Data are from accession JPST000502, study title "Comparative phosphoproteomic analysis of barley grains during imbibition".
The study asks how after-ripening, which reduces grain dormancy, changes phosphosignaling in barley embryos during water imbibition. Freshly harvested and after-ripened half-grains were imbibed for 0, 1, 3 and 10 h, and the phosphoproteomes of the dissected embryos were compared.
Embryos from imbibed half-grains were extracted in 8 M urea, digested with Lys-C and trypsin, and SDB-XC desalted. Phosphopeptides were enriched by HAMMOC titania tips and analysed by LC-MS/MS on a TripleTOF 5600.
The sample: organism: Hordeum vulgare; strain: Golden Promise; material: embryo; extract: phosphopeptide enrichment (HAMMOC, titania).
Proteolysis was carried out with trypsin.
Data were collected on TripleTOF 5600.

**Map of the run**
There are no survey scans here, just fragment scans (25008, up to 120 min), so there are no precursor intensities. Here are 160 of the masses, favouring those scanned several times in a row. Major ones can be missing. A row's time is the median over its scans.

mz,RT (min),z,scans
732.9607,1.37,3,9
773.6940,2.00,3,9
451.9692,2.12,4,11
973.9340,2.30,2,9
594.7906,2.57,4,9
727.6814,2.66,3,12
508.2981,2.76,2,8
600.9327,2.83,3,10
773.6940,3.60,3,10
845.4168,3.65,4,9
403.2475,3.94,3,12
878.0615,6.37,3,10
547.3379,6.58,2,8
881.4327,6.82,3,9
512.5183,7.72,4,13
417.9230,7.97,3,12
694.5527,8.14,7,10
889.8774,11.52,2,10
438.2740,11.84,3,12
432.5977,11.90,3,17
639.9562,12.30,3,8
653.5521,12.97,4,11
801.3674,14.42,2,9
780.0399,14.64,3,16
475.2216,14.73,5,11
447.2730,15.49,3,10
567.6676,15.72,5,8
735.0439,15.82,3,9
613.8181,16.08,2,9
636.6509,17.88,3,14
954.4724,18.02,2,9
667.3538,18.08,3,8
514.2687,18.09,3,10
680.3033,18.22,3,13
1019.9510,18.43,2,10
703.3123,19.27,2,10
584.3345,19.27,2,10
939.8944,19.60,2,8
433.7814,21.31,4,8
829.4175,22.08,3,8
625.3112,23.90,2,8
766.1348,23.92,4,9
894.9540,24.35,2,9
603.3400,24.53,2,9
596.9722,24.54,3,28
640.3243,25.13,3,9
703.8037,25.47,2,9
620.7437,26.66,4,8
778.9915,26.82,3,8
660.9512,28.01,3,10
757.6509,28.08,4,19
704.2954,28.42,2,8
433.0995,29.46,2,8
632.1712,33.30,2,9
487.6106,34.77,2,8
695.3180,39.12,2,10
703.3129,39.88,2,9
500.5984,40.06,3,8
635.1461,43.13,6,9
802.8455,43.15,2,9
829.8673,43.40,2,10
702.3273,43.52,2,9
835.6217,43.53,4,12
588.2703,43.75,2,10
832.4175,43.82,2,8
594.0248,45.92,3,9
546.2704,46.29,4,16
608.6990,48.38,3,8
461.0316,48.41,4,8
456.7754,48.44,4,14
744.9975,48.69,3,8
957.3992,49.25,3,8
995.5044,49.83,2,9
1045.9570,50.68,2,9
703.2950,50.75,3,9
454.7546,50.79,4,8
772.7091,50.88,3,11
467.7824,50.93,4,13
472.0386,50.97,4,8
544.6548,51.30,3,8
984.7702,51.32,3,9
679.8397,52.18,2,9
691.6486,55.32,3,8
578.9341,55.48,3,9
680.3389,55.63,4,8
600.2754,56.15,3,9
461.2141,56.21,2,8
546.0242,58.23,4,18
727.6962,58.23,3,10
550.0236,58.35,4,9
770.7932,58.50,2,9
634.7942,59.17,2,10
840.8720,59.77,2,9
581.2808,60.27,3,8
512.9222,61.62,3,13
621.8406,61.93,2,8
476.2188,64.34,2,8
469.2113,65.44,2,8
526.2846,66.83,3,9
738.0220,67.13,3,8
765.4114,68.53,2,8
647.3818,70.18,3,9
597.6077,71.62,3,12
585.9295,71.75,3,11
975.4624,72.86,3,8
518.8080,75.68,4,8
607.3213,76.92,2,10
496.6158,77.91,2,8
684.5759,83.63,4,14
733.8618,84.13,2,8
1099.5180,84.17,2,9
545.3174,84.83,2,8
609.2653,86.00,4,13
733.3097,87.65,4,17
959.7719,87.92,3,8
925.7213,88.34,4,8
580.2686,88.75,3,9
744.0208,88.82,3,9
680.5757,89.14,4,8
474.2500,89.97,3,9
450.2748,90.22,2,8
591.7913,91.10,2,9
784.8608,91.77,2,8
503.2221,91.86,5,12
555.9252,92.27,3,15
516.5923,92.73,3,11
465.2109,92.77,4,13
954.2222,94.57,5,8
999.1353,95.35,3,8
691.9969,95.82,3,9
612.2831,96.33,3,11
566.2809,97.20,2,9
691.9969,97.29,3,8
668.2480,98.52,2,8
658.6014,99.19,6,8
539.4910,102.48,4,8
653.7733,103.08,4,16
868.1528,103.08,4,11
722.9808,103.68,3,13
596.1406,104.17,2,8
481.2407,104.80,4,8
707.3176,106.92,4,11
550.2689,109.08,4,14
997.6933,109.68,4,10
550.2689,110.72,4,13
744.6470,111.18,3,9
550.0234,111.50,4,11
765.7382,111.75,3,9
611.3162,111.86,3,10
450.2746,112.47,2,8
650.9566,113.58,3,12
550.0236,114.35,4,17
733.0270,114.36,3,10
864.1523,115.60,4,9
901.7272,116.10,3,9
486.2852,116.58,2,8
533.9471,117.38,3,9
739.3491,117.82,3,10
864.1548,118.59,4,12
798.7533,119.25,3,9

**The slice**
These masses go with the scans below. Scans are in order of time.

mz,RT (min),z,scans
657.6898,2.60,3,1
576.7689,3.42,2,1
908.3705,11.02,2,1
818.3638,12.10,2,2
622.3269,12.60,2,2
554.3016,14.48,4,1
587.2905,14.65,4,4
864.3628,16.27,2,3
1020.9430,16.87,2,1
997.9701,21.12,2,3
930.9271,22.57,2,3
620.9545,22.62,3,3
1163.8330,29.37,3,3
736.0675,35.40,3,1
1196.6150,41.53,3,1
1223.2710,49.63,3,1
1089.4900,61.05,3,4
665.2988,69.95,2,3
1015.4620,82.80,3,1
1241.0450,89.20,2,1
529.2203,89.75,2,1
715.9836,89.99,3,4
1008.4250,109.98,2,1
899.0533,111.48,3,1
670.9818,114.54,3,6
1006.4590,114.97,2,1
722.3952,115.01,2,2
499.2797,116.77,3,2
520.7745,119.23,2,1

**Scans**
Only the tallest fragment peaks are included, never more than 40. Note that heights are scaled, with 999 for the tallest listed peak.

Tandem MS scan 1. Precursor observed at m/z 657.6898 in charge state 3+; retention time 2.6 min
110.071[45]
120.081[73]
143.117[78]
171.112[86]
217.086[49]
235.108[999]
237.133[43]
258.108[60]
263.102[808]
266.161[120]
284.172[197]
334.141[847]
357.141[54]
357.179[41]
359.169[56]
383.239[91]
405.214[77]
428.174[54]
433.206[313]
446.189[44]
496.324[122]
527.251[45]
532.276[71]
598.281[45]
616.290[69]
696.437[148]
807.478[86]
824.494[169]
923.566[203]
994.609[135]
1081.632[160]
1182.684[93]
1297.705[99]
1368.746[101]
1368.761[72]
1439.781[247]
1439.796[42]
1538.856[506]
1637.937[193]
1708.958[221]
Ion assignments: 110.07 is immonium H | 120.08 is immonium F | 143.12 is internal AV-CO | 171.11 is internal AV | 235.11 is a2 | 237.13 is internal VH | 258.11 is internal AAD | 263.10 is b2 | 266.16 is y2-H2O | 284.17 is y2 | 334.14 is b3 | 357.18 is internal VAAD | 383.24 is y3 | 405.21 is a4 | 433.21 is b4 | 496.32 is y4 | 532.28 is b5 | 696.44 is y6 | 807.48 is y7-NH3 | 824.49 is y7 | 923.57 is y8 | 994.61 is y9 | 1081.63 is y10 | 1182.68 is y11 | 1297.71 is y12 | 1368.75 is y13 | 1439.78 is y14 | 1538.86 is y15 | 1637.94 is y16 | 1708.96 is y17
Putative peptide: DFAVVAADTSAVQSILVHK
P(correct): 0.99

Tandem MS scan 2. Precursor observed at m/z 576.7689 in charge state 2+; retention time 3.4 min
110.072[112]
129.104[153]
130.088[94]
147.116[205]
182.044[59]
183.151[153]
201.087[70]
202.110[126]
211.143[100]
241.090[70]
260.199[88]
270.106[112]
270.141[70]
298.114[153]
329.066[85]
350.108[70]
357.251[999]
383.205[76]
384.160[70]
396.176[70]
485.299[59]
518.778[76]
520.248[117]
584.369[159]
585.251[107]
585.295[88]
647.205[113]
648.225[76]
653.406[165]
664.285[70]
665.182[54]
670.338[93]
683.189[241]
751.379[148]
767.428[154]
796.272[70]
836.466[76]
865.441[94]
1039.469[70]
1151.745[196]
Ion assignments: 129.10 is y1-H2O | 130.09 is y1-NH3 | 183.15 is internal IP-CO | 201.09 is b2 | 211.14 is internal IP | 260.20 is y2 | 270.11 is b3-H2O | 357.25 is y3 | 520.25 is y10(2+) | 584.37 is y6 | 653.41 is y7-H3PO4 | 665.18 is b7-H2O | 751.38 is y7 | 767.43 is y8-H3PO4 | 796.27 is b8 | 1039.47 is y10
Putative peptide: [Acetyl]-ASSNS[Phospho]GGIPIK
P(correct): 0.85
Other possibilities: [Acetyl]-ASS[Phospho]NSGGIPIK (prob. 0.10)

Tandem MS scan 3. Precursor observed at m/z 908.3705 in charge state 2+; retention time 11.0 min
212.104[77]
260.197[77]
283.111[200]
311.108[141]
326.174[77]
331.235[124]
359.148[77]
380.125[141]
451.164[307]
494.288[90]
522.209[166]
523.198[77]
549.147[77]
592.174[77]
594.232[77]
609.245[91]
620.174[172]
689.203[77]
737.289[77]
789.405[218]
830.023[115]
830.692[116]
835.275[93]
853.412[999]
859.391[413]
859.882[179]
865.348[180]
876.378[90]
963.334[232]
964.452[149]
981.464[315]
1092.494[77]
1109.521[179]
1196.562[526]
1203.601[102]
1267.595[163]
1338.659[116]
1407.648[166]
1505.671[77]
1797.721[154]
Ion assignments: 260.20 is y2 | 283.11 is a2 | 311.11 is b2 | 331.24 is y3 | 380.13 is b3-H3PO4 | 451.16 is b4-H3PO4 | 494.29 is y4 | 522.21 is b5-H3PO4 | 549.15 is b4 | 609.25 is b6-H3PO4 | 620.17 is b5 | 689.20 is b6-H2O | 737.29 is b7-H3PO4 | 835.28 is b7 | 853.41 is y7 | 859.39 is precursor-H3PO4(2+) | 865.35 is b8-H3PO4 | 963.33 is b8 | 964.45 is y8-NH3 | 981.46 is y8 | 1092.49 is y9-NH3 | 1109.52 is y9 | 1196.56 is y10 | 1203.60 is y11-CH4SO | 1267.60 is y11 | 1338.66 is y12 | 1407.65 is y13-H3PO4
Putative peptide: M[Oxidation]YS[Phospho]AASQQPM[Oxidation]DYALK
P(correct): 0.99

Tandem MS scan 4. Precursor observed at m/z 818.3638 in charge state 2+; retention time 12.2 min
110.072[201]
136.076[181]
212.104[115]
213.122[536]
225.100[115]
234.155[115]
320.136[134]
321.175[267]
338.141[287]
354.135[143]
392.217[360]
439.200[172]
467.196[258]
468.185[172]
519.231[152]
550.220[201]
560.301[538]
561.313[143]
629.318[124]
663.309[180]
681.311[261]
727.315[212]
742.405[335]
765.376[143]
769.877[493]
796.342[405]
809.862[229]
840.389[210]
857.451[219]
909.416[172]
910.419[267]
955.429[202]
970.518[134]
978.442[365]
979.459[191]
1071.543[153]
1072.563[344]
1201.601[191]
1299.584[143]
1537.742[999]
Ion assignments: 110.07 is immonium H | 320.14 is b3-H2O | 321.18 is y3 | 338.14 is b3 | 392.22 is y4 | 467.20 is b4 | 550.22 is b5-H2O | 560.30 is y6 | 629.32 is y7-H3PO4 | 663.31 is b6-H2O | 681.31 is b6 | 727.32 is y7 | 742.41 is y8-H3PO4 | 796.34 is b7 | 809.86 is precursor-NH3(2+) | 840.39 is y8 | 857.45 is y9-H3PO4 | 909.42 is b8 | 955.43 is y9 | 970.52 is y10-H3PO4 | 978.44 is b9-H3PO4
Putative peptide: [Acetyl]-ASHETLDLS[Phospho]PAASSK
P(correct): 0.99

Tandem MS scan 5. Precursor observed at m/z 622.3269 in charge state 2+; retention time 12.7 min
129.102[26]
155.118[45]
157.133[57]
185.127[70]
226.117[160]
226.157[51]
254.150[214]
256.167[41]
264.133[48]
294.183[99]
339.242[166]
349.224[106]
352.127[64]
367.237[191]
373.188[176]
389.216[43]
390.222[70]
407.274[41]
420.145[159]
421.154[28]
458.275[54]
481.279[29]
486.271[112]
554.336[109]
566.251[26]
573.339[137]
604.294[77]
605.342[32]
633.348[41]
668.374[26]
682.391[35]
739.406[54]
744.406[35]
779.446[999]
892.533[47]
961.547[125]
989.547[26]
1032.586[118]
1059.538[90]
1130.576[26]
Ion assignments: 129.10 is y1-H2O | 157.13 is a2 | 185.13 is b2 | 254.15 is b3-H3PO4 | 294.18 is y2 | 352.13 is b3 | 367.24 is b4-H3PO4 | 373.19 is internal PQF | 389.22 is internal QFL | 390.22 is y6(2+) | 481.28 is y8-H3PO4(2+) | 486.27 is internal IPQF | 554.34 is y4 | 573.34 is precursor-H3PO4(2+) | 682.39 is y5 | 739.41 is b7-H3PO4 | 779.45 is y6 | 892.53 is y7 | 961.55 is y8-H3PO4 | 1032.59 is y9-H3PO4 | 1059.54 is y8 | 1130.58 is y9
Putative peptide: IAS[Phospho]IPQFLFK
P(correct): 0.50
Other possibilities: IAS[Phospho]LPQFLFK (prob. 0.50)

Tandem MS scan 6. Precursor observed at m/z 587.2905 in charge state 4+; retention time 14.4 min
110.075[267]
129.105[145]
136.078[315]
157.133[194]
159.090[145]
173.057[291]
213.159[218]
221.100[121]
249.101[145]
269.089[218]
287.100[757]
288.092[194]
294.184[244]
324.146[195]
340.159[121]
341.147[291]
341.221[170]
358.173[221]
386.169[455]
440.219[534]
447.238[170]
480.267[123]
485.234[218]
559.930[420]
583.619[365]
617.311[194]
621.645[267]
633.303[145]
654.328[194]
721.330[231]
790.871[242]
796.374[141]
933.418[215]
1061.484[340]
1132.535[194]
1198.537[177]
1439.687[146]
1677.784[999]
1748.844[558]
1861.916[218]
Ion assignments: 159.09 is immonium W | 173.06 is b2 | 213.16 is internal VL | 269.09 is b3-H2O | 287.10 is b3 | 294.18 is y2 | 324.15 is internal HW | 358.17 is a4 | 386.17 is b4 | 480.27 is y3 | 485.23 is b5 | 559.93 is y13(3+) | 583.62 is y14(3+) | 617.31 is y4 | 633.30 is y9-NH3(2+) | 654.33 is y16(3+) | 790.87 is y12(2+) | 1677.78 is y13 | 1748.84 is y14 | 1861.92 is y15
Putative peptide: DGNVVLAPSNPRDEHQHWFK
P(correct): 0.99

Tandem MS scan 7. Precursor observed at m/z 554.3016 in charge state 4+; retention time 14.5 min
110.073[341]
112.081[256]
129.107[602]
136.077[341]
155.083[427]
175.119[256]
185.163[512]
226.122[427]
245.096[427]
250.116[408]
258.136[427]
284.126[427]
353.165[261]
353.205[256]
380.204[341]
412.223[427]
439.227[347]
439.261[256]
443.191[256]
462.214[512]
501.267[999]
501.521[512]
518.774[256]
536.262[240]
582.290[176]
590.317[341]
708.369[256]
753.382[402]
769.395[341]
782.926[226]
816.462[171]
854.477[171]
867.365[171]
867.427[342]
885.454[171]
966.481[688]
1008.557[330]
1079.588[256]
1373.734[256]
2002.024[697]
Ion assignments: 136.08 is immonium Y | 185.16 is a2 | 226.12 is internal GPA | 284.13 is internal PAD | 412.22 is internal PADK | 462.21 is y4 | 501.27 is y18(4+) | 501.52 is y18(4+)+i | 590.32 is y5 | 753.38 is y6 | 782.93 is y13(2+) | 867.43 is y7 | 966.48 is y8 | 1079.59 is y9 | 2002.02 is y18
Putative peptide: VIPGPADKPM[Oxidation]IIVNYKGEEK
P(correct): 0.90

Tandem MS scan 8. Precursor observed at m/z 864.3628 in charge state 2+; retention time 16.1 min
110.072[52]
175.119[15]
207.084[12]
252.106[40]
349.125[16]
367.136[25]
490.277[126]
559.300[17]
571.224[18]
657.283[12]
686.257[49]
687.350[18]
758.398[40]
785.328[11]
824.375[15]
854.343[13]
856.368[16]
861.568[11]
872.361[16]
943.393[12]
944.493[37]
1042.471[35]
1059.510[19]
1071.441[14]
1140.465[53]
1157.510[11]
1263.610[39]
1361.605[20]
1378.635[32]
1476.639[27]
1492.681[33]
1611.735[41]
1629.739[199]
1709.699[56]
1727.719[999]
Ion assignments: 110.07 is immonium H | 175.12 is y1 | 252.11 is b2 | 349.13 is b3-H2O | 367.14 is b3 | 490.28 is y4 | 559.30 is y5-H3PO4 | 571.22 is b5 | 657.28 is y5 | 686.26 is b6 | 687.35 is y6-H3PO4 | 758.40 is y7-H3PO4 | 785.33 is y6 | 854.34 is b8-H2O | 856.37 is y7 | 872.36 is b8 | 943.39 is b9 | 944.49 is y9-H3PO4 | 1042.47 is y9 | 1059.51 is y10-H3PO4 | 1071.44 is b10 | 1140.47 is b11-H3PO4 | 1157.51 is y10 | 1263.61 is y12-H3PO4 | 1361.61 is y12 | 1378.64 is y13-H3PO4 | 1476.64 is y13 | 1492.68 is y14-H3PO4 | 1727.72 is precursor
Putative peptide: HNDGFDSVAQS[Phospho]PAFR
P(correct): 0.99

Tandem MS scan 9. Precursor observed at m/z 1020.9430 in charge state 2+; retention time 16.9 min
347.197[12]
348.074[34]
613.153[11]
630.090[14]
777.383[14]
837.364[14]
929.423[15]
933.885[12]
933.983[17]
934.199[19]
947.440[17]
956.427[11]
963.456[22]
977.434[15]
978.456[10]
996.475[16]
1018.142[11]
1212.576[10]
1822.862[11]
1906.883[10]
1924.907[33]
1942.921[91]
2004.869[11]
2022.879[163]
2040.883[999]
Ion assignments: 347.20 is y3 | 777.38 is y7 | 933.89 is b17(2+) | 947.44 is y9-H3PO4 | 956.43 is y17(2+) | 978.46 is b9-H2O | 996.48 is b9 | 1212.58 is y11-H3PO4 | 2040.88 is precursor
Putative peptide: ETNDSLAHKTS[Phospho]ETAEATR
P(correct): 0.60
Other possibilities: ETNDSLAHKT[Phospho]SETAEATR (prob. 0.25)

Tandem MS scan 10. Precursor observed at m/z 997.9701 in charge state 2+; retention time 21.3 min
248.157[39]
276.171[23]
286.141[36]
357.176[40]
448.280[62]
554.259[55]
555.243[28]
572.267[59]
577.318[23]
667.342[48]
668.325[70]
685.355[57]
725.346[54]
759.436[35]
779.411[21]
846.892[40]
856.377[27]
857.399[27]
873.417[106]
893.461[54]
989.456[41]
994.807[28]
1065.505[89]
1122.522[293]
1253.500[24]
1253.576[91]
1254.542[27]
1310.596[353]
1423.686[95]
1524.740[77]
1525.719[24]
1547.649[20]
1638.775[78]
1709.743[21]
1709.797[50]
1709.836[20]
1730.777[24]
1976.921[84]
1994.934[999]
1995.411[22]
Ion assignments: 248.16 is y2 | 286.14 is b3 | 357.18 is b4 | 448.28 is y4 | 554.26 is b6-H2O | 555.24 is b6-NH3 | 572.27 is b6 | 577.32 is y5 | 667.34 is b7-H2O | 668.33 is b7-NH3 | 685.36 is b7 | 725.35 is b8-NH3 | 779.41 is y7 | 846.89 is y17-NH3(2+) | 856.38 is b9-NH3 | 873.42 is b9 | 893.46 is y8 | 989.46 is precursor-NH3(2+) | 1065.51 is y10 | 1122.52 is y11 | 1253.58 is y12 | 1310.60 is y13 | 1423.69 is y14 | 1524.74 is y15 | 1547.65 is b16 | 1638.78 is y16 | 1709.80 is y17 | 1730.78 is b18-NH3 | 1994.93 is precursor
Putative peptide: DAVANTLGMGGDNTTETVTK
P(correct): 0.99

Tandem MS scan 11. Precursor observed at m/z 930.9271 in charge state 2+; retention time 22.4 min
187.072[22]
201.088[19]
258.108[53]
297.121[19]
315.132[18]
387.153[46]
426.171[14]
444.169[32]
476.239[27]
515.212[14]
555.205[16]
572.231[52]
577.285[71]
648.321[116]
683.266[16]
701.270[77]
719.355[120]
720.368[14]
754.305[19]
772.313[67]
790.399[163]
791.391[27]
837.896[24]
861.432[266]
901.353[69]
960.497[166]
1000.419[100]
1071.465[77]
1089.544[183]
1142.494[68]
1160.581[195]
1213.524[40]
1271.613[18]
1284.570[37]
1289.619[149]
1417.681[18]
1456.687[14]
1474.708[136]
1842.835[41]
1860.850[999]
Ion assignments: 187.07 is b2 | 201.09 is internal AE | 258.11 is b3 | 297.12 is internal EGQ-H2O | 315.13 is internal EGQ | 387.15 is b4 | 444.17 is b5 | 476.24 is y4 | 555.21 is b6-NH3 | 572.23 is b6 | 577.29 is y5 | 648.32 is y6 | 683.27 is b7-H2O | 701.27 is b7 | 719.36 is y7 | 754.31 is b8-H2O | 772.31 is b8 | 790.40 is y8 | 837.90 is y17(2+) | 861.43 is y9 | 901.35 is b9 | 960.50 is y10 | 1000.42 is b10 | 1071.47 is b11 | 1089.54 is y11 | 1142.49 is b12 | 1160.58 is y12 | 1213.52 is b13 | 1271.61 is y13-H2O | 1284.57 is b14 | 1289.62 is y13 | 1417.68 is y14 | 1456.69 is y15-H2O | 1474.71 is y15 | 1860.85 is precursor
Putative peptide: DAAEGQEAEVAAAATEEAK
P(correct): 0.99

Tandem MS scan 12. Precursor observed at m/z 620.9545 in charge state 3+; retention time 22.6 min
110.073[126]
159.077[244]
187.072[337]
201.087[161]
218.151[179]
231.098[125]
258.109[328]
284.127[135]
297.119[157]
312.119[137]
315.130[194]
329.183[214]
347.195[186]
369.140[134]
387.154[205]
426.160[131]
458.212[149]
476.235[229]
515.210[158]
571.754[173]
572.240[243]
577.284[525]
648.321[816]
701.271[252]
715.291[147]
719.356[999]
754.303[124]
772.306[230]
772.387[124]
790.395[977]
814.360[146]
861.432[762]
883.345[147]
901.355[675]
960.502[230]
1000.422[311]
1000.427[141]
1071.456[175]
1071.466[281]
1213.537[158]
Same neutral mass as scan 11, in a different charge state and at about the same time. Recurring here: that scan's b13, y4, y5, y6, y7, y8, y9 and y10.
Ion assignments: 159.08 is a2 | 187.07 is b2 | 201.09 is internal AE | 218.15 is y2 | 231.10 is internal TE | 258.11 is b3 | 297.12 is internal EGQ-H2O | 315.13 is internal EGQ | 329.18 is y3-H2O | 347.20 is y3 | 369.14 is b4-H2O | 387.15 is b4 | 426.16 is b5-H2O | 476.24 is y4 | 577.28 is y5 | 648.32 is y6 | 701.27 is b7 | 719.36 is y7 | 754.30 is b8-H2O | 772.31 is b8 | 772.39 is y8-H2O | 790.40 is y8 | 861.43 is y9 | 883.35 is b9-H2O | 901.36 is b9 | 960.50 is y10 | 1000.42 is b10 | 1071.46 is b11 | 1213.54 is b13
Putative peptide: DAAEGQEAEVAAAATEEAK
P(correct): 0.99

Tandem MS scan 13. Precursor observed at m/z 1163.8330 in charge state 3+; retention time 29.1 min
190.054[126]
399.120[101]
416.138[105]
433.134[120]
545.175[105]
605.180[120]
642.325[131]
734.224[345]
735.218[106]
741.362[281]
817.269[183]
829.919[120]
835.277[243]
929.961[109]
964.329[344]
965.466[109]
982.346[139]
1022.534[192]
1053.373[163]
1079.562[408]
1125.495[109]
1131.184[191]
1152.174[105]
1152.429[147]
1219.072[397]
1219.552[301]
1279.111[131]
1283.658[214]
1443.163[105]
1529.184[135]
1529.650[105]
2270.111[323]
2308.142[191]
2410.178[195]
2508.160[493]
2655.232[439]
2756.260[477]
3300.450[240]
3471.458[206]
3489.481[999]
Ion assignments: 190.05 is b1 | 433.13 is b3 | 605.18 is b5 | 642.33 is y14(2+) | 734.22 is b6 | 741.36 is y8 | 817.27 is b7-H2O | 829.92 is y17(2+) | 835.28 is b7 | 929.96 is y19(2+) | 964.33 is b8-H2O | 965.47 is y20(2+) | 982.35 is b8 | 1022.53 is y11 | 1053.37 is b9 | 1079.56 is y12 | 1131.18 is precursor-H3PO4(3+) | 1219.07 is y25(2+) | 1279.11 is y27-H3PO4(2+) | 1283.66 is y14 | 1443.16 is y29(2+) | 1529.18 is y31(2+) | 2270.11 is y24 | 2410.18 is y26-H3PO4 | 2508.16 is y26 | 2655.23 is y27 | 2756.26 is y28 | 3300.45 is y33 | 3489.48 is precursor
Putative peptide: [Acetyl]-M[Oxidation]ENGDETFAS[Phospho]PTAAAAEFDLGFGPALTNGGGHAK
P(correct): 0.80
Other possibilities: [Acetyl]-M[Oxidation]ENGDETFASPT[Phospho]AAAAEFDLGFGPALTNGGGHAK (prob. 0.10)

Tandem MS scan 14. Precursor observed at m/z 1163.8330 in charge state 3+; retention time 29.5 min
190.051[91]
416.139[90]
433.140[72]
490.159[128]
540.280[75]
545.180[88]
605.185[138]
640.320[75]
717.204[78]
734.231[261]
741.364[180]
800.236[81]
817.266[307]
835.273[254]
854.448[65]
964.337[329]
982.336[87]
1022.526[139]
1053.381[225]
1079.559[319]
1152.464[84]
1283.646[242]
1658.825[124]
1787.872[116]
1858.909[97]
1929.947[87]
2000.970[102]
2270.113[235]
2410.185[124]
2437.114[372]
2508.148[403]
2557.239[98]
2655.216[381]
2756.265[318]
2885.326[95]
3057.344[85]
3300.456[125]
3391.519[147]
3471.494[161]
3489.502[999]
Ion assignments: 190.05 is b1 | 416.14 is internal ENGD | 433.14 is b3 | 490.16 is b4 | 540.28 is y12(2+) | 605.19 is b5 | 640.32 is y7 | 717.20 is b6-NH3 | 734.23 is b6 | 741.36 is y8 | 817.27 is b7-H2O | 835.27 is b7 | 854.45 is y9 | 964.34 is b8-H2O | 982.34 is b8 | 1022.53 is y11 | 1053.38 is b9 | 1079.56 is y12 | 1283.65 is y14 | 1658.83 is y17 | 1787.87 is y18 | 1858.91 is y19 | 1929.95 is y20 | 2000.97 is y21 | 2270.11 is y24 | 2410.19 is y26-H3PO4 | 2437.11 is y25 | 2508.15 is y26 | 2557.24 is y27-H3PO4 | 2655.22 is y27 | 2756.27 is y28 | 2885.33 is y29 | 3057.34 is y31 | 3300.46 is y33 | 3489.50 is precursor
Putative peptide: [Acetyl]-M[Oxidation]ENGDETFAS[Phospho]PTAAAAEFDLGFGPALTNGGGHAK
P(correct): 0.95

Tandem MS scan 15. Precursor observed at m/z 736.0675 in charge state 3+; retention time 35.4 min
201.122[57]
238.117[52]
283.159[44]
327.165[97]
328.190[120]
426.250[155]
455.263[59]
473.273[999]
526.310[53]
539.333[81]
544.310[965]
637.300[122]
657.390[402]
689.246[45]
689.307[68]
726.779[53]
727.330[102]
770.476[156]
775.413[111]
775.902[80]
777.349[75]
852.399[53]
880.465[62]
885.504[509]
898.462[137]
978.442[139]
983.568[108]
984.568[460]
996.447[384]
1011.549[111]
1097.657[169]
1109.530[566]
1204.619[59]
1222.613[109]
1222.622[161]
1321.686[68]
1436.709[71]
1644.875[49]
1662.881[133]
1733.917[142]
Ion assignments: 201.12 is y2-NH3 | 327.17 is internal APGT | 426.25 is b4-H3PO4 | 455.26 is y5-H2O | 473.27 is y5 | 539.33 is b5-H3PO4 | 544.31 is y6 | 637.30 is b5 | 657.39 is y7 | 770.48 is y8 | 775.41 is b15(2+) | 852.40 is b8 | 885.50 is y9 | 898.46 is b10-H3PO4 | 978.44 is b10-H2O | 984.57 is y10 | 996.45 is b10 | 1011.55 is b11-H3PO4 | 1097.66 is y11 | 1109.53 is b11 | 1204.62 is b12-H2O | 1222.62 is b12 | 1321.69 is b13 | 1436.71 is b14 | 1644.88 is b16-H2O | 1662.88 is b16 | 1733.92 is b17
Putative peptide: RSS[Phospho]ILGTGSGILVDLLAPGTAK
P(correct): 0.50
Other possibilities: RS[Phospho]SILGTGSGILVDLLAPGTAK (prob. 0.45)

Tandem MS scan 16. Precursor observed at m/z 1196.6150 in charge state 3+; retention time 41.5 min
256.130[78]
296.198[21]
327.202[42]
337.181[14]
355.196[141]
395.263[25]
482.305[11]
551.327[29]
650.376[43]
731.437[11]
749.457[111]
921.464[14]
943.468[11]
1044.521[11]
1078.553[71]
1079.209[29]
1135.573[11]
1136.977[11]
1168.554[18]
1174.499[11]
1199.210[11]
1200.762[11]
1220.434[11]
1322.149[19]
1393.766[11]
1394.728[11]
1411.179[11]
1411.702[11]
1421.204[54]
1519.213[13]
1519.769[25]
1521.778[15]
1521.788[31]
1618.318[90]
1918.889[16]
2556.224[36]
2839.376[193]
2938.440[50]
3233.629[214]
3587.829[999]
Ion assignments: 256.13 is b3 | 296.20 is internal VPV | 327.20 is a4 | 337.18 is b4-H2O | 355.20 is b4 | 395.26 is internal VPVV | 551.33 is b6 | 650.38 is b7 | 731.44 is b8-H2O | 749.46 is b8 | 1168.55 is y10 | 1322.15 is y26(2+) | 1411.18 is y28-H2O(2+) | 1411.70 is y28-NH3(2+) | 1521.78 is y14 | 1918.89 is y19 | 2556.22 is y25 | 2839.38 is y28 | 2938.44 is y29 | 3233.63 is y32 | 3587.83 is precursor
Putative peptide: SPAVPVVVPVSPSPEVQPAGGDGAPKPQPEEQQQGK
P(correct): 0.90

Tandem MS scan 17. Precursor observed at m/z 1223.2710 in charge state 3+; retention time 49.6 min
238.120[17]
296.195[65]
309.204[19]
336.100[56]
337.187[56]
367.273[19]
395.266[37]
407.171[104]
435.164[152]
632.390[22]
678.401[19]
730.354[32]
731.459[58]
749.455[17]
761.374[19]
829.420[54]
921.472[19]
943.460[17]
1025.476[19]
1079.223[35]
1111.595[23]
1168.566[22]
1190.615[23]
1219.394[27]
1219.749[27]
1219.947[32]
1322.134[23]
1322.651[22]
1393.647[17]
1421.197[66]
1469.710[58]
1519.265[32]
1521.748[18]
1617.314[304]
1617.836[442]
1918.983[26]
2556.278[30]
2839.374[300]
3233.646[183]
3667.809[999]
Relative to scan 16, this peptide measures about 79.97 Da heavier. The peaks in common include that scan's y10, y14, y25, y26(2+), y28 and y32. Moved by the same mass: scan 16's b3 to 336.10, b4 to 435.16, b7 to 730.35, b8 to 829.42.
Ion assignments: 238.12 is b3-H3PO4 | 296.20 is internal VPV | 336.10 is b3 | 337.19 is b4-H3PO4 | 395.27 is internal VPVV | 407.17 is a4 | 435.16 is b4 | 730.35 is b7 | 731.46 is b8-H3PO4 | 761.37 is y14(2+) | 829.42 is b8 | 943.46 is y8 | 1168.57 is y10 | 1190.62 is precursor-H3PO4(3+) | 1322.13 is y26(2+) | 1469.71 is y29(2+) | 1519.27 is y30(2+) | 1521.75 is y14 | 1617.31 is y32(2+) | 2556.28 is y25 | 2839.37 is y28 | 3233.65 is y32 | 3667.81 is precursor
Putative peptide: S[Phospho]PAVPVVVPVSPSPEVQPAGGDGAPKPQPEEQQQGK
P(correct): 0.90

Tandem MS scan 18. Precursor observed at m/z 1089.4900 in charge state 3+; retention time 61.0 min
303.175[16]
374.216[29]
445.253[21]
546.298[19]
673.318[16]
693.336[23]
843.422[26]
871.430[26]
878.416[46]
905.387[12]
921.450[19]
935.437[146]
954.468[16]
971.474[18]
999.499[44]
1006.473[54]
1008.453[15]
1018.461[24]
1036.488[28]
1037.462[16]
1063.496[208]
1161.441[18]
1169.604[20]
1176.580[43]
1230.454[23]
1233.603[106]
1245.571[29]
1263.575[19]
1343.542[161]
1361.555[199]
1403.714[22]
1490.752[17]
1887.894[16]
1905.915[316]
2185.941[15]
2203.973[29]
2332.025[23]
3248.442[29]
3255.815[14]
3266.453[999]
Ion assignments: 303.18 is y2 | 374.22 is y3 | 445.25 is y4 | 546.30 is y5 | 693.34 is y6 | 878.42 is y8 | 935.44 is y9 | 999.50 is y11-CH4SO | 1006.47 is y10 | 1063.50 is y11 | 1161.44 is b12 | 1169.60 is y13-CH4SO | 1176.58 is y12 | 1230.45 is b13-H2O | 1233.60 is y13 | 1263.58 is b14-H3PO4 | 1343.54 is b14-H2O | 1361.56 is b14 | 1403.71 is y15 | 1490.75 is y16 | 1887.89 is y21-H2O | 1905.92 is y21 | 2185.94 is b24-H2O | 2203.97 is b24 | 2332.03 is b26 | 3266.45 is precursor
Putative peptide: ASS[Phospho]PPHGDAGGFSIPGSSSSGLGLGAGGQM[Oxidation]TAAQR
P(correct): 0.70
Other possibilities: AS[Phospho]SPPHGDAGGFSIPGSSSSGLGLGAGGQM[Oxidation]TAAQR (prob. 0.20)

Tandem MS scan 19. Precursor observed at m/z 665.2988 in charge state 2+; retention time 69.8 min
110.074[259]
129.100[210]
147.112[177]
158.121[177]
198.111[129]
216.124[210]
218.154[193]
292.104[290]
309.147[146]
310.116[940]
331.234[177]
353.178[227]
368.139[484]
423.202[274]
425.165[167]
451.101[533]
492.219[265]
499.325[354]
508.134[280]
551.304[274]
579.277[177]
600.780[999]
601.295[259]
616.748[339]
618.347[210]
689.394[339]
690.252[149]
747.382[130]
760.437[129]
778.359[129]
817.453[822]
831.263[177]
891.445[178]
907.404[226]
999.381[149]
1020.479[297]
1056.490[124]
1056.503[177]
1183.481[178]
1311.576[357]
Ion assignments: 110.07 is immonium H | 147.11 is y1 | 292.10 is b3-H2O | 310.12 is b3 | 331.23 is y3 | 423.20 is b4 | 499.33 is y5 | 579.28 is y8(2+) | 831.26 is b5 | 907.40 is y6 | 999.38 is b7 | 1020.48 is y7 | 1183.48 is b9
Putative peptide: DGHLC[Glutathione]PALAK
P(correct): 0.90

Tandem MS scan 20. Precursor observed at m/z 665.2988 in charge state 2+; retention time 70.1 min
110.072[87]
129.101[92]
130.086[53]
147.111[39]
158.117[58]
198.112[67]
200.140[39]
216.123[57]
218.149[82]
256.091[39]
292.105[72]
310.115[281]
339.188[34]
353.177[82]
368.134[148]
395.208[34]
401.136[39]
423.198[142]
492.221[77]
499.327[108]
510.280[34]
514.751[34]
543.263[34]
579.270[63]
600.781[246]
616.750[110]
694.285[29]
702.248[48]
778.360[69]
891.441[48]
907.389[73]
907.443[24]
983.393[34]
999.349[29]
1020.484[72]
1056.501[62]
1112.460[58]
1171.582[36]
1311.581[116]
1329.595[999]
The same precursor as scan 19 and at about the same time. Shared peaks include that scan's b3, b4, y1, y5, y6, y7 and y8(2+).
Ion assignments: 110.07 is immonium H | 129.10 is y1-H2O | 130.09 is y1-NH3 | 147.11 is y1 | 200.14 is y2-H2O | 218.15 is y2 | 292.11 is b3-H2O | 310.12 is b3 | 423.20 is b4 | 499.33 is y5 | 579.27 is y8(2+) | 907.39 is y6 | 999.35 is b7 | 1020.48 is y7 | 1112.46 is b8 | 1329.60 is precursor
Putative peptide: DGHLC[Glutathione]PALAK
P(correct): 0.90

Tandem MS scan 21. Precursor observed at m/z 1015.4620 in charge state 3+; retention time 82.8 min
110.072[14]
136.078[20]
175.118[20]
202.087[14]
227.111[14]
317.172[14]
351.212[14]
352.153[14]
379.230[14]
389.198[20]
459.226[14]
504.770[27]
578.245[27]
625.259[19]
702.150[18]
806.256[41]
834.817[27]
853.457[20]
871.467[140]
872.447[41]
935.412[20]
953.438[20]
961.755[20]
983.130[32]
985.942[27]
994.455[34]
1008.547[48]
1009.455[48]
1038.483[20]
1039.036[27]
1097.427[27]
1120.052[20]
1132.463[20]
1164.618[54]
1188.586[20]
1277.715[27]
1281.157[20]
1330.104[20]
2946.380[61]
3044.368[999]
Ion assignments: 110.07 is immonium H | 136.08 is immonium Y | 175.12 is y1 | 504.77 is y10(2+) | 806.26 is b6 | 834.82 is b13(2+) | 853.46 is y9-H2O | 871.47 is y9 | 1009.46 is precursor-H2O(3+) | 1038.48 is b18-H3PO4(2+) | 1120.05 is y21(2+) | 1164.62 is y12 | 1188.59 is y22(2+) | 1277.72 is y13 | 1330.10 is b25-H3PO4(2+) | 3044.37 is precursor
Putative peptide: [Acetyl]-M[Oxidation]QS[Phospho]PSHYQSSYYAVLGVHPGASAAEIR
P(correct): 0.75
Other possibilities: [Acetyl]-M[Oxidation]QSPS[Phospho]HYQSSYYAVLGVHPGASAAEIR (prob. 0.15)

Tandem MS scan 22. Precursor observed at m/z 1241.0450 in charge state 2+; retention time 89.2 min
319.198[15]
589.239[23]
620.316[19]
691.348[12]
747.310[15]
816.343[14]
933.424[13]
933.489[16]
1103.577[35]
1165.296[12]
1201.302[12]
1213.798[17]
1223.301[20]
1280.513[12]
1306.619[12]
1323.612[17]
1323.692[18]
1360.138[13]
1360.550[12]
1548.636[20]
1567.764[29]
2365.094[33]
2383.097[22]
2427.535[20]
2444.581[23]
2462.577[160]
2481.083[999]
Ion assignments: 319.20 is y3 | 589.24 is b6 | 620.32 is y6 | 691.35 is y7 | 747.31 is b8 | 816.34 is b9-H3PO4 | 1103.58 is y12 | 1280.51 is b13-H3PO4 | 1306.62 is y14-NH3 | 1548.64 is b15 | 1567.76 is y16
Putative peptide: SGSELDGTS[Phospho]PFGYGLGNAASDVTAK
P(correct): 0.90

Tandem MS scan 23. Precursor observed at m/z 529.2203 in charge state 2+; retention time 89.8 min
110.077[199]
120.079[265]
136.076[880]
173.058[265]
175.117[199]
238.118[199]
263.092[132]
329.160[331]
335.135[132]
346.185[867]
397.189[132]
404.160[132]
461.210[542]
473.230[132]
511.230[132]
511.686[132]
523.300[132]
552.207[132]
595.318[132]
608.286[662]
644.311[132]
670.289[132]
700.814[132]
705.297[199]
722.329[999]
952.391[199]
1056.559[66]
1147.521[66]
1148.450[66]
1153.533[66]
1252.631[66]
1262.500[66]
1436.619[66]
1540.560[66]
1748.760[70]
Ion assignments: 120.08 is immonium F | 136.08 is immonium Y | 173.06 is b2 | 175.12 is y1 | 329.16 is y3-NH3 | 335.14 is internal GYN | 346.19 is y3 | 461.21 is y4 | 608.29 is y5 | 705.30 is y6-NH3 | 722.33 is y6
Putative peptide: DGYNFDGNR
P(correct): 0.99

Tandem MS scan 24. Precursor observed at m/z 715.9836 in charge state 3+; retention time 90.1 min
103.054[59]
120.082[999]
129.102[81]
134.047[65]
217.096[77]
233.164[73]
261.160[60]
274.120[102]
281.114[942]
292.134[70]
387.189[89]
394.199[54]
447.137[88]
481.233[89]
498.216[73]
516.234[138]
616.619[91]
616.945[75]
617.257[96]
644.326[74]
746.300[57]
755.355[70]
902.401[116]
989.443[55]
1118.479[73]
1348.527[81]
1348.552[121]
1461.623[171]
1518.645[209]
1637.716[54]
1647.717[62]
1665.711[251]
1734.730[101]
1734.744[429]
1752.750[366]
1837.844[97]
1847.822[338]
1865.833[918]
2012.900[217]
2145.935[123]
Ion assignments: 120.08 is immonium F | 134.05 is y1 | 233.16 is internal LF-CO | 261.16 is internal LF | 281.11 is y2 | 387.19 is b3 | 394.20 is y3 | 447.14 is internal SEDD | 481.23 is y4 | 498.22 is b4-H2O | 516.23 is b4 | 617.26 is b10(2+) | 644.33 is b5 | 755.36 is b6-H2O | 902.40 is b7 | 989.44 is b8 | 1118.48 is b9 | 1348.53 is b11 | 1461.62 is b12 | 1518.65 is b13 | 1637.72 is a14 | 1647.72 is b14-H2O | 1665.71 is b14 | 1734.73 is b15-H2O | 1752.75 is b15 | 1837.84 is a16 | 1847.82 is b16-H2O | 1865.83 is b16 | 2012.90 is b17 | 2145.94 is precursor
Putative peptide: KEEEKEESEDDLGFSLFD
P(correct): 0.99

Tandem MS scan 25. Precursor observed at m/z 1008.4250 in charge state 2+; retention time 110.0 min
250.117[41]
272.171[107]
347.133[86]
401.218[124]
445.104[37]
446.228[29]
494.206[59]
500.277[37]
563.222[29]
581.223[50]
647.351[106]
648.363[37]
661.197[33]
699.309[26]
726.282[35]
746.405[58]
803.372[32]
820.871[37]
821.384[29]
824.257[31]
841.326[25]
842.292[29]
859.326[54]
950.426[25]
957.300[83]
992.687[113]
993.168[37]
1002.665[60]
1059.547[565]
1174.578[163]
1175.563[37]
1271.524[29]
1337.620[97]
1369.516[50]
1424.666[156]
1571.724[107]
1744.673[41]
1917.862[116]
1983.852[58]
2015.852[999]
Ion assignments: 250.12 is a2 | 272.17 is y2 | 347.13 is b3-H3PO4 | 401.22 is y3 | 445.10 is b3 | 494.21 is b4-H3PO4 | 500.28 is y4 | 647.35 is y5 | 661.20 is b5-H2O | 746.41 is y6 | 820.87 is y14-H3PO4(2+) | 824.26 is b6-H2O | 842.29 is b6 | 859.33 is b7-H3PO4 | 957.30 is b7 | 1059.55 is y9 | 1174.58 is y10 | 1271.52 is b11-H3PO4 | 1337.62 is y11 | 1369.52 is b11 | 1424.67 is y12 | 1571.72 is y13 | 1744.67 is b14
Putative peptide: NYS[Phospho]FSYDPSEVFVEPR
P(correct): 0.99

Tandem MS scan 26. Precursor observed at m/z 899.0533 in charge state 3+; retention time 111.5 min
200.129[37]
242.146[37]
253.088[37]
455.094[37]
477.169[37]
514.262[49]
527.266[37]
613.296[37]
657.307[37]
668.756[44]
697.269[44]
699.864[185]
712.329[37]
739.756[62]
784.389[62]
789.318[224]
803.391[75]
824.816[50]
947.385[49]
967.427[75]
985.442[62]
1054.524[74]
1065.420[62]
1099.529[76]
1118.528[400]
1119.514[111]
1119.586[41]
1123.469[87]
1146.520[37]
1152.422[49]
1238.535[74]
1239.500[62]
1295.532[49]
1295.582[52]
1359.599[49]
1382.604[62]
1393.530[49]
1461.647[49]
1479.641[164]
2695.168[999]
Ion assignments: 477.17 is b5 | 514.26 is internal PTPFA | 613.30 is y5 | 668.76 is y13(2+) | 697.27 is y14(2+) | 789.32 is y16(2+) | 824.82 is y17(2+) | 947.39 is b20-H2O(2+) | 967.43 is y10-H3PO4 | 1054.52 is b11-CH4SO | 1065.42 is y10 | 1118.53 is b11 | 1152.42 is y11 | 1238.54 is y13-H3PO4 | 1295.58 is y14-H3PO4 | 1382.60 is y15-H3PO4 | 1393.53 is y14 | 1479.64 is y16-H3PO4
Putative peptide: GNTGM[Oxidation]KPTPFAPSGPSSGGS[Phospho]GNSYSTR
P(correct): 0.40
Other possibilities: GNTGM[Oxidation]KPTPFAPSGPSS[Phospho]GGSGNSYSTR (prob. 0.30); GNTGM[Oxidation]KPTPFAPSGPSSGGSGNSYS[Phospho]TR (prob. 0.05); GNTGM[Oxidation]KPTPFAPSGPSSGGSGNS[Phospho]YSTR (prob. 0.05)

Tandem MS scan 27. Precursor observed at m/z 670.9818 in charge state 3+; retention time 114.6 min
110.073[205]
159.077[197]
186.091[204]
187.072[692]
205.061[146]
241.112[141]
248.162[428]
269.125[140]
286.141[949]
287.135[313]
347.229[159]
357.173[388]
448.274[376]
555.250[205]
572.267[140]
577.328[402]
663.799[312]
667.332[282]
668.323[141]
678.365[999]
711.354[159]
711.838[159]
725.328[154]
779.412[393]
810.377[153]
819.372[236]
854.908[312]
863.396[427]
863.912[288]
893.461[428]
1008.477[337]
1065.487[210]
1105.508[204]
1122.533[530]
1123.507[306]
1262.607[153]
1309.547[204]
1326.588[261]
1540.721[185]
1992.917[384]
Compared with scan 10, this peptide measures about 16.00 Da heavier. Shared peaks include scan 10's b6, y2, y4, y5, y7, y8, y10 and y11. Shifted by that mass: scan 10's y13 to 1326.59, y15 to 1540.72.
Ion assignments: 159.08 is a2 | 187.07 is b2 | 248.16 is y2 | 269.13 is internal ANT-H2O | 286.14 is b3 | 287.14 is internal ANT | 347.23 is y3 | 357.17 is b4 | 448.27 is y4 | 555.25 is b6-NH3 | 572.27 is b6 | 577.33 is y5 | 663.80 is y13(2+) | 667.33 is b7-H2O | 668.32 is b7-NH3 | 678.37 is y6 | 711.84 is y14-NH3(2+) | 779.41 is y7 | 819.37 is y16-NH3(2+) | 863.40 is y17(2+) | 893.46 is y8 | 1008.48 is y9 | 1065.49 is y10 | 1105.51 is y11-NH3 | 1122.53 is y11 | 1309.55 is y13-NH3 | 1326.59 is y13 | 1540.72 is y15
Putative peptide: DAVANTLGM[Oxidation]GGDNTTETVTK
P(correct): 0.99

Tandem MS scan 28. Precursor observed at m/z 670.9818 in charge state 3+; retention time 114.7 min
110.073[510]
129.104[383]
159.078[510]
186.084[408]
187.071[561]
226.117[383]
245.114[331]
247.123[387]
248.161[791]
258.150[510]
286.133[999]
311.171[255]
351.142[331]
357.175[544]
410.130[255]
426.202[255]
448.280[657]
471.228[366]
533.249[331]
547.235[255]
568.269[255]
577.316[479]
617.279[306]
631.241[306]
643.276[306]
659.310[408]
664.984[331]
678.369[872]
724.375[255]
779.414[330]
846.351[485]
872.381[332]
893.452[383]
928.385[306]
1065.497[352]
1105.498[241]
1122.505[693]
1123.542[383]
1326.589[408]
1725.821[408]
Same precursor as scan 27 and at about the same time. The peaks in common include that scan's y2, y4, y5, y6, y7, y8, y10 and y13.
Ion assignments: 159.08 is a2 | 187.07 is b2 | 248.16 is y2 | 357.18 is b4 | 448.28 is y4 | 471.23 is b5 | 533.25 is y10(2+) | 577.32 is y5 | 664.98 is precursor-H2O(3+) | 678.37 is y6 | 724.38 is b8-H2O | 779.41 is y7 | 872.38 is b9-NH3 | 893.45 is y8 | 1065.50 is y10 | 1105.50 is y11-NH3 | 1326.59 is y13 | 1725.82 is y17
Putative peptide: DAVANTLGM[Oxidation]GGDNTTETVTK
P(correct): 0.99

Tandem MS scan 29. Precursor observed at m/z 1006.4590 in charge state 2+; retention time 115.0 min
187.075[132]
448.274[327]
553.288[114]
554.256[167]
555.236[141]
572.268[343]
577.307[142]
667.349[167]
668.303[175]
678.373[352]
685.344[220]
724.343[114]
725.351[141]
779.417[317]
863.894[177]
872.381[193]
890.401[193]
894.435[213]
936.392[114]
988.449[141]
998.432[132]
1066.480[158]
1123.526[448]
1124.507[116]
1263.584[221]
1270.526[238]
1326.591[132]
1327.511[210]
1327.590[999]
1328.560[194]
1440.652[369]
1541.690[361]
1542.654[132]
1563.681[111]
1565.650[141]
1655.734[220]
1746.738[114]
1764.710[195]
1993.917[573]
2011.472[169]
Against scan 27, this peptide measures about 0.98 Da heavier. The peaks in common include scan 27's b2, b6, y4, y6 and y7. Moved by the same mass: scan 27's y8 to 894.44, y10 to 1066.48, y11 to 1123.53, y13 to 1327.59, y15 to 1541.69.
Ion assignments: 187.08 is b2 | 448.27 is y4 | 554.26 is b6-H2O | 555.24 is b6-NH3 | 572.27 is b6 | 667.35 is b7-H2O | 678.37 is y6 | 685.34 is b7 | 725.35 is b8-NH3 | 779.42 is y7 | 863.89 is y17(2+) | 872.38 is b9-NH3 | 894.44 is y8 | 1066.48 is y10 | 1123.53 is y11 | 1270.53 is y12 | 1327.59 is y13 | 1440.65 is y14 | 1541.69 is y15 | 1655.73 is y16 | 1746.74 is b18-H2O
Putative peptide: DAVANTLGM[Oxidation]GGDN[Deamidated]TTETVTK
P(correct): 0.98

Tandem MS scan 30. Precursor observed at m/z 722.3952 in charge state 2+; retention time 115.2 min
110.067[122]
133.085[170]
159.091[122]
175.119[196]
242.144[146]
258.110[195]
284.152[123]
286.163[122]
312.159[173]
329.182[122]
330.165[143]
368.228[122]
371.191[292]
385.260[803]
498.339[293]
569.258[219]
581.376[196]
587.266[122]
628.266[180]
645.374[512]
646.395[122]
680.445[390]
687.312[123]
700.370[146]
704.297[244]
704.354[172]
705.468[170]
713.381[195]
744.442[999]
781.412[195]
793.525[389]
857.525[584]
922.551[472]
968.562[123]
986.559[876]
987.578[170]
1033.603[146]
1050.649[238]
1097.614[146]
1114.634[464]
Ion assignments: 175.12 is y1 | 258.11 is internal QE | 312.16 is b3-H2O | 329.18 is internal SLQ | 330.17 is b3 | 368.23 is y3-NH3 | 371.19 is internal LQE | 498.34 is y4 | 569.26 is b5-H2O | 581.38 is y5-CH4SO | 587.27 is b5 | 645.37 is y5 | 680.45 is y6-CH4SO | 744.44 is y6 | 781.41 is b7-H2O | 793.53 is y7-CH4SO | 857.53 is y7 | 968.56 is y8-H2O | 986.56 is y8 | 1114.63 is y9
Putative peptide: ESLQELVM[Oxidation]LPLR
P(correct): 0.99

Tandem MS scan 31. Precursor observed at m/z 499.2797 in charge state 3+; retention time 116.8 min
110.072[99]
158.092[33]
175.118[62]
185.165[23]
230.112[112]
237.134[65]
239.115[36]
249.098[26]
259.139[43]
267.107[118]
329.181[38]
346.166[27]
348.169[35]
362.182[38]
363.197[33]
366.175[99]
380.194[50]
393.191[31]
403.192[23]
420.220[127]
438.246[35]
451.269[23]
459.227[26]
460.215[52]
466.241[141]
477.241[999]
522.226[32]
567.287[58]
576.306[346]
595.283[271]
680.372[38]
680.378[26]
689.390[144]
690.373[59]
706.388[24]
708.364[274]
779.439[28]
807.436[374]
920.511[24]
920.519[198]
Ion assignments: 110.07 is immonium H | 158.09 is y1-NH3 | 175.12 is y1 | 230.11 is b2 | 237.13 is internal VH | 239.12 is internal HE-CO | 249.10 is internal HE-H2O | 259.14 is y2-NH3 | 267.11 is internal HE | 329.18 is b3 | 346.17 is y3-NH3 | 362.18 is internal HEI-H2O | 363.20 is y3 | 366.18 is internal VHE | 380.19 is internal HEI | 403.19 is y4-NH3 | 420.22 is y4 | 438.25 is a4 | 451.27 is y9(2+) | 459.23 is y5-H2O | 460.22 is y5-NH3 | 466.24 is b4 | 477.24 is y5 | 567.29 is a5 | 576.31 is y6 | 595.28 is b5 | 680.37 is a6 | 689.39 is y7 | 708.36 is b6 | 779.44 is a7 | 807.44 is b7 | 920.52 is b8
Putative peptide: TQVHEIVLVGGSTR
P(correct): 0.90

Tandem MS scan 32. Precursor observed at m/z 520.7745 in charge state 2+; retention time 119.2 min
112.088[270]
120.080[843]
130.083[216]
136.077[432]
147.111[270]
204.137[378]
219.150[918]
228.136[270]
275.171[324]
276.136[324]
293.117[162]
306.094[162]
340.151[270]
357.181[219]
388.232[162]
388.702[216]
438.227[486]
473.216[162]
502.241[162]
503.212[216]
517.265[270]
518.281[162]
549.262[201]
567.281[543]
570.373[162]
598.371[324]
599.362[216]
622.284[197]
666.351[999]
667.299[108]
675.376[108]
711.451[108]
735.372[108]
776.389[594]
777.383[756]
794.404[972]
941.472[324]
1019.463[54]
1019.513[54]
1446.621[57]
Ion assignments: 120.08 is immonium F | 136.08 is immonium Y | 147.11 is y1 | 204.14 is y2 | 219.15 is a2 | 228.14 is internal QV | 275.17 is y3 | 276.14 is internal FQ | 388.70 is y7-H2O(2+) | 438.23 is y4 | 549.26 is y5-H2O | 567.28 is y5 | 666.35 is y6 | 776.39 is y7-H2O | 777.38 is y7-NH3 | 794.40 is y7 | 941.47 is y8
Putative peptide: VFQVEYAGK
P(correct): 0.99

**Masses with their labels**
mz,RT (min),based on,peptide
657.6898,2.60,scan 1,DFAVVAADTSAVQSILVHK
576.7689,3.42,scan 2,[Acetyl]-ASSNS[Phospho]GGIPIK (site uncertain)
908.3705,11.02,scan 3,M[Oxidation]YS[Phospho]AASQQPM[Oxidation]DYALK
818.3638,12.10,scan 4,[Acetyl]-ASHETLDLS[Phospho]PAASSK
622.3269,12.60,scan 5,IAS[Phospho]IPQFLFK (I or L uncertain)
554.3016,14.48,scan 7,VIPGPADKPM[Oxidation]IIVNYKGEEK
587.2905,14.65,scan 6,DGNVVLAPSNPRDEHQHWFK
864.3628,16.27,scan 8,HNDGFDSVAQS[Phospho]PAFR
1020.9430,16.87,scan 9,ETNDSLAHKTS[Phospho]ETAEATR (site uncertain)
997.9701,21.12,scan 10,DAVANTLGMGGDNTTETVTK
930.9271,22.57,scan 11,DAAEGQEAEVAAAATEEAK
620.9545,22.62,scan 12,DAAEGQEAEVAAAATEEAK
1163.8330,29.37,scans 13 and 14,[Acetyl]-M[Oxidation]ENGDETFAS[Phospho]PTAAAAEFDLGFGPALTNGGGHAK
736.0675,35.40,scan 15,RSS[Phospho]ILGTGSGILVDLLAPGTAK (site uncertain)
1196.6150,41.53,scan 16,SPAVPVVVPVSPSPEVQPAGGDGAPKPQPEEQQQGK
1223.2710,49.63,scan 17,S[Phospho]PAVPVVVPVSPSPEVQPAGGDGAPKPQPEEQQQGK
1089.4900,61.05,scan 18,ASS[Phospho]PPHGDAGGFSIPGSSSSGLGLGAGGQM[Oxidation]TAAQR (site uncertain)
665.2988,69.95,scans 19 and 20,DGHLC[Glutathione]PALAK
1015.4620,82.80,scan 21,[Acetyl]-M[Oxidation]QS[Phospho]PSHYQSSYYAVLGVHPGASAAEIR (site uncertain)
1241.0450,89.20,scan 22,SGSELDGTS[Phospho]PFGYGLGNAASDVTAK
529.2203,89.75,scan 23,DGYNFDGNR
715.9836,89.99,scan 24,KEEEKEESEDDLGFSLFD
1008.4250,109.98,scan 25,NYS[Phospho]FSYDPSEVFVEPR
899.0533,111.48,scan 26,GNTGM[Oxidation]KPTPFAPSGPSSGGS[Phospho]GNSYSTR (site uncertain)
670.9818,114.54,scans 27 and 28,DAVANTLGM[Oxidation]GGDNTTETVTK
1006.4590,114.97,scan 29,DAVANTLGM[Oxidation]GGDN[Deamidated]TTETVTK
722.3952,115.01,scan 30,ESLQELVM[Oxidation]LPLR
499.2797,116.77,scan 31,TQVHEIVLVGGSTR
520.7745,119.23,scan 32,VFQVEYAGK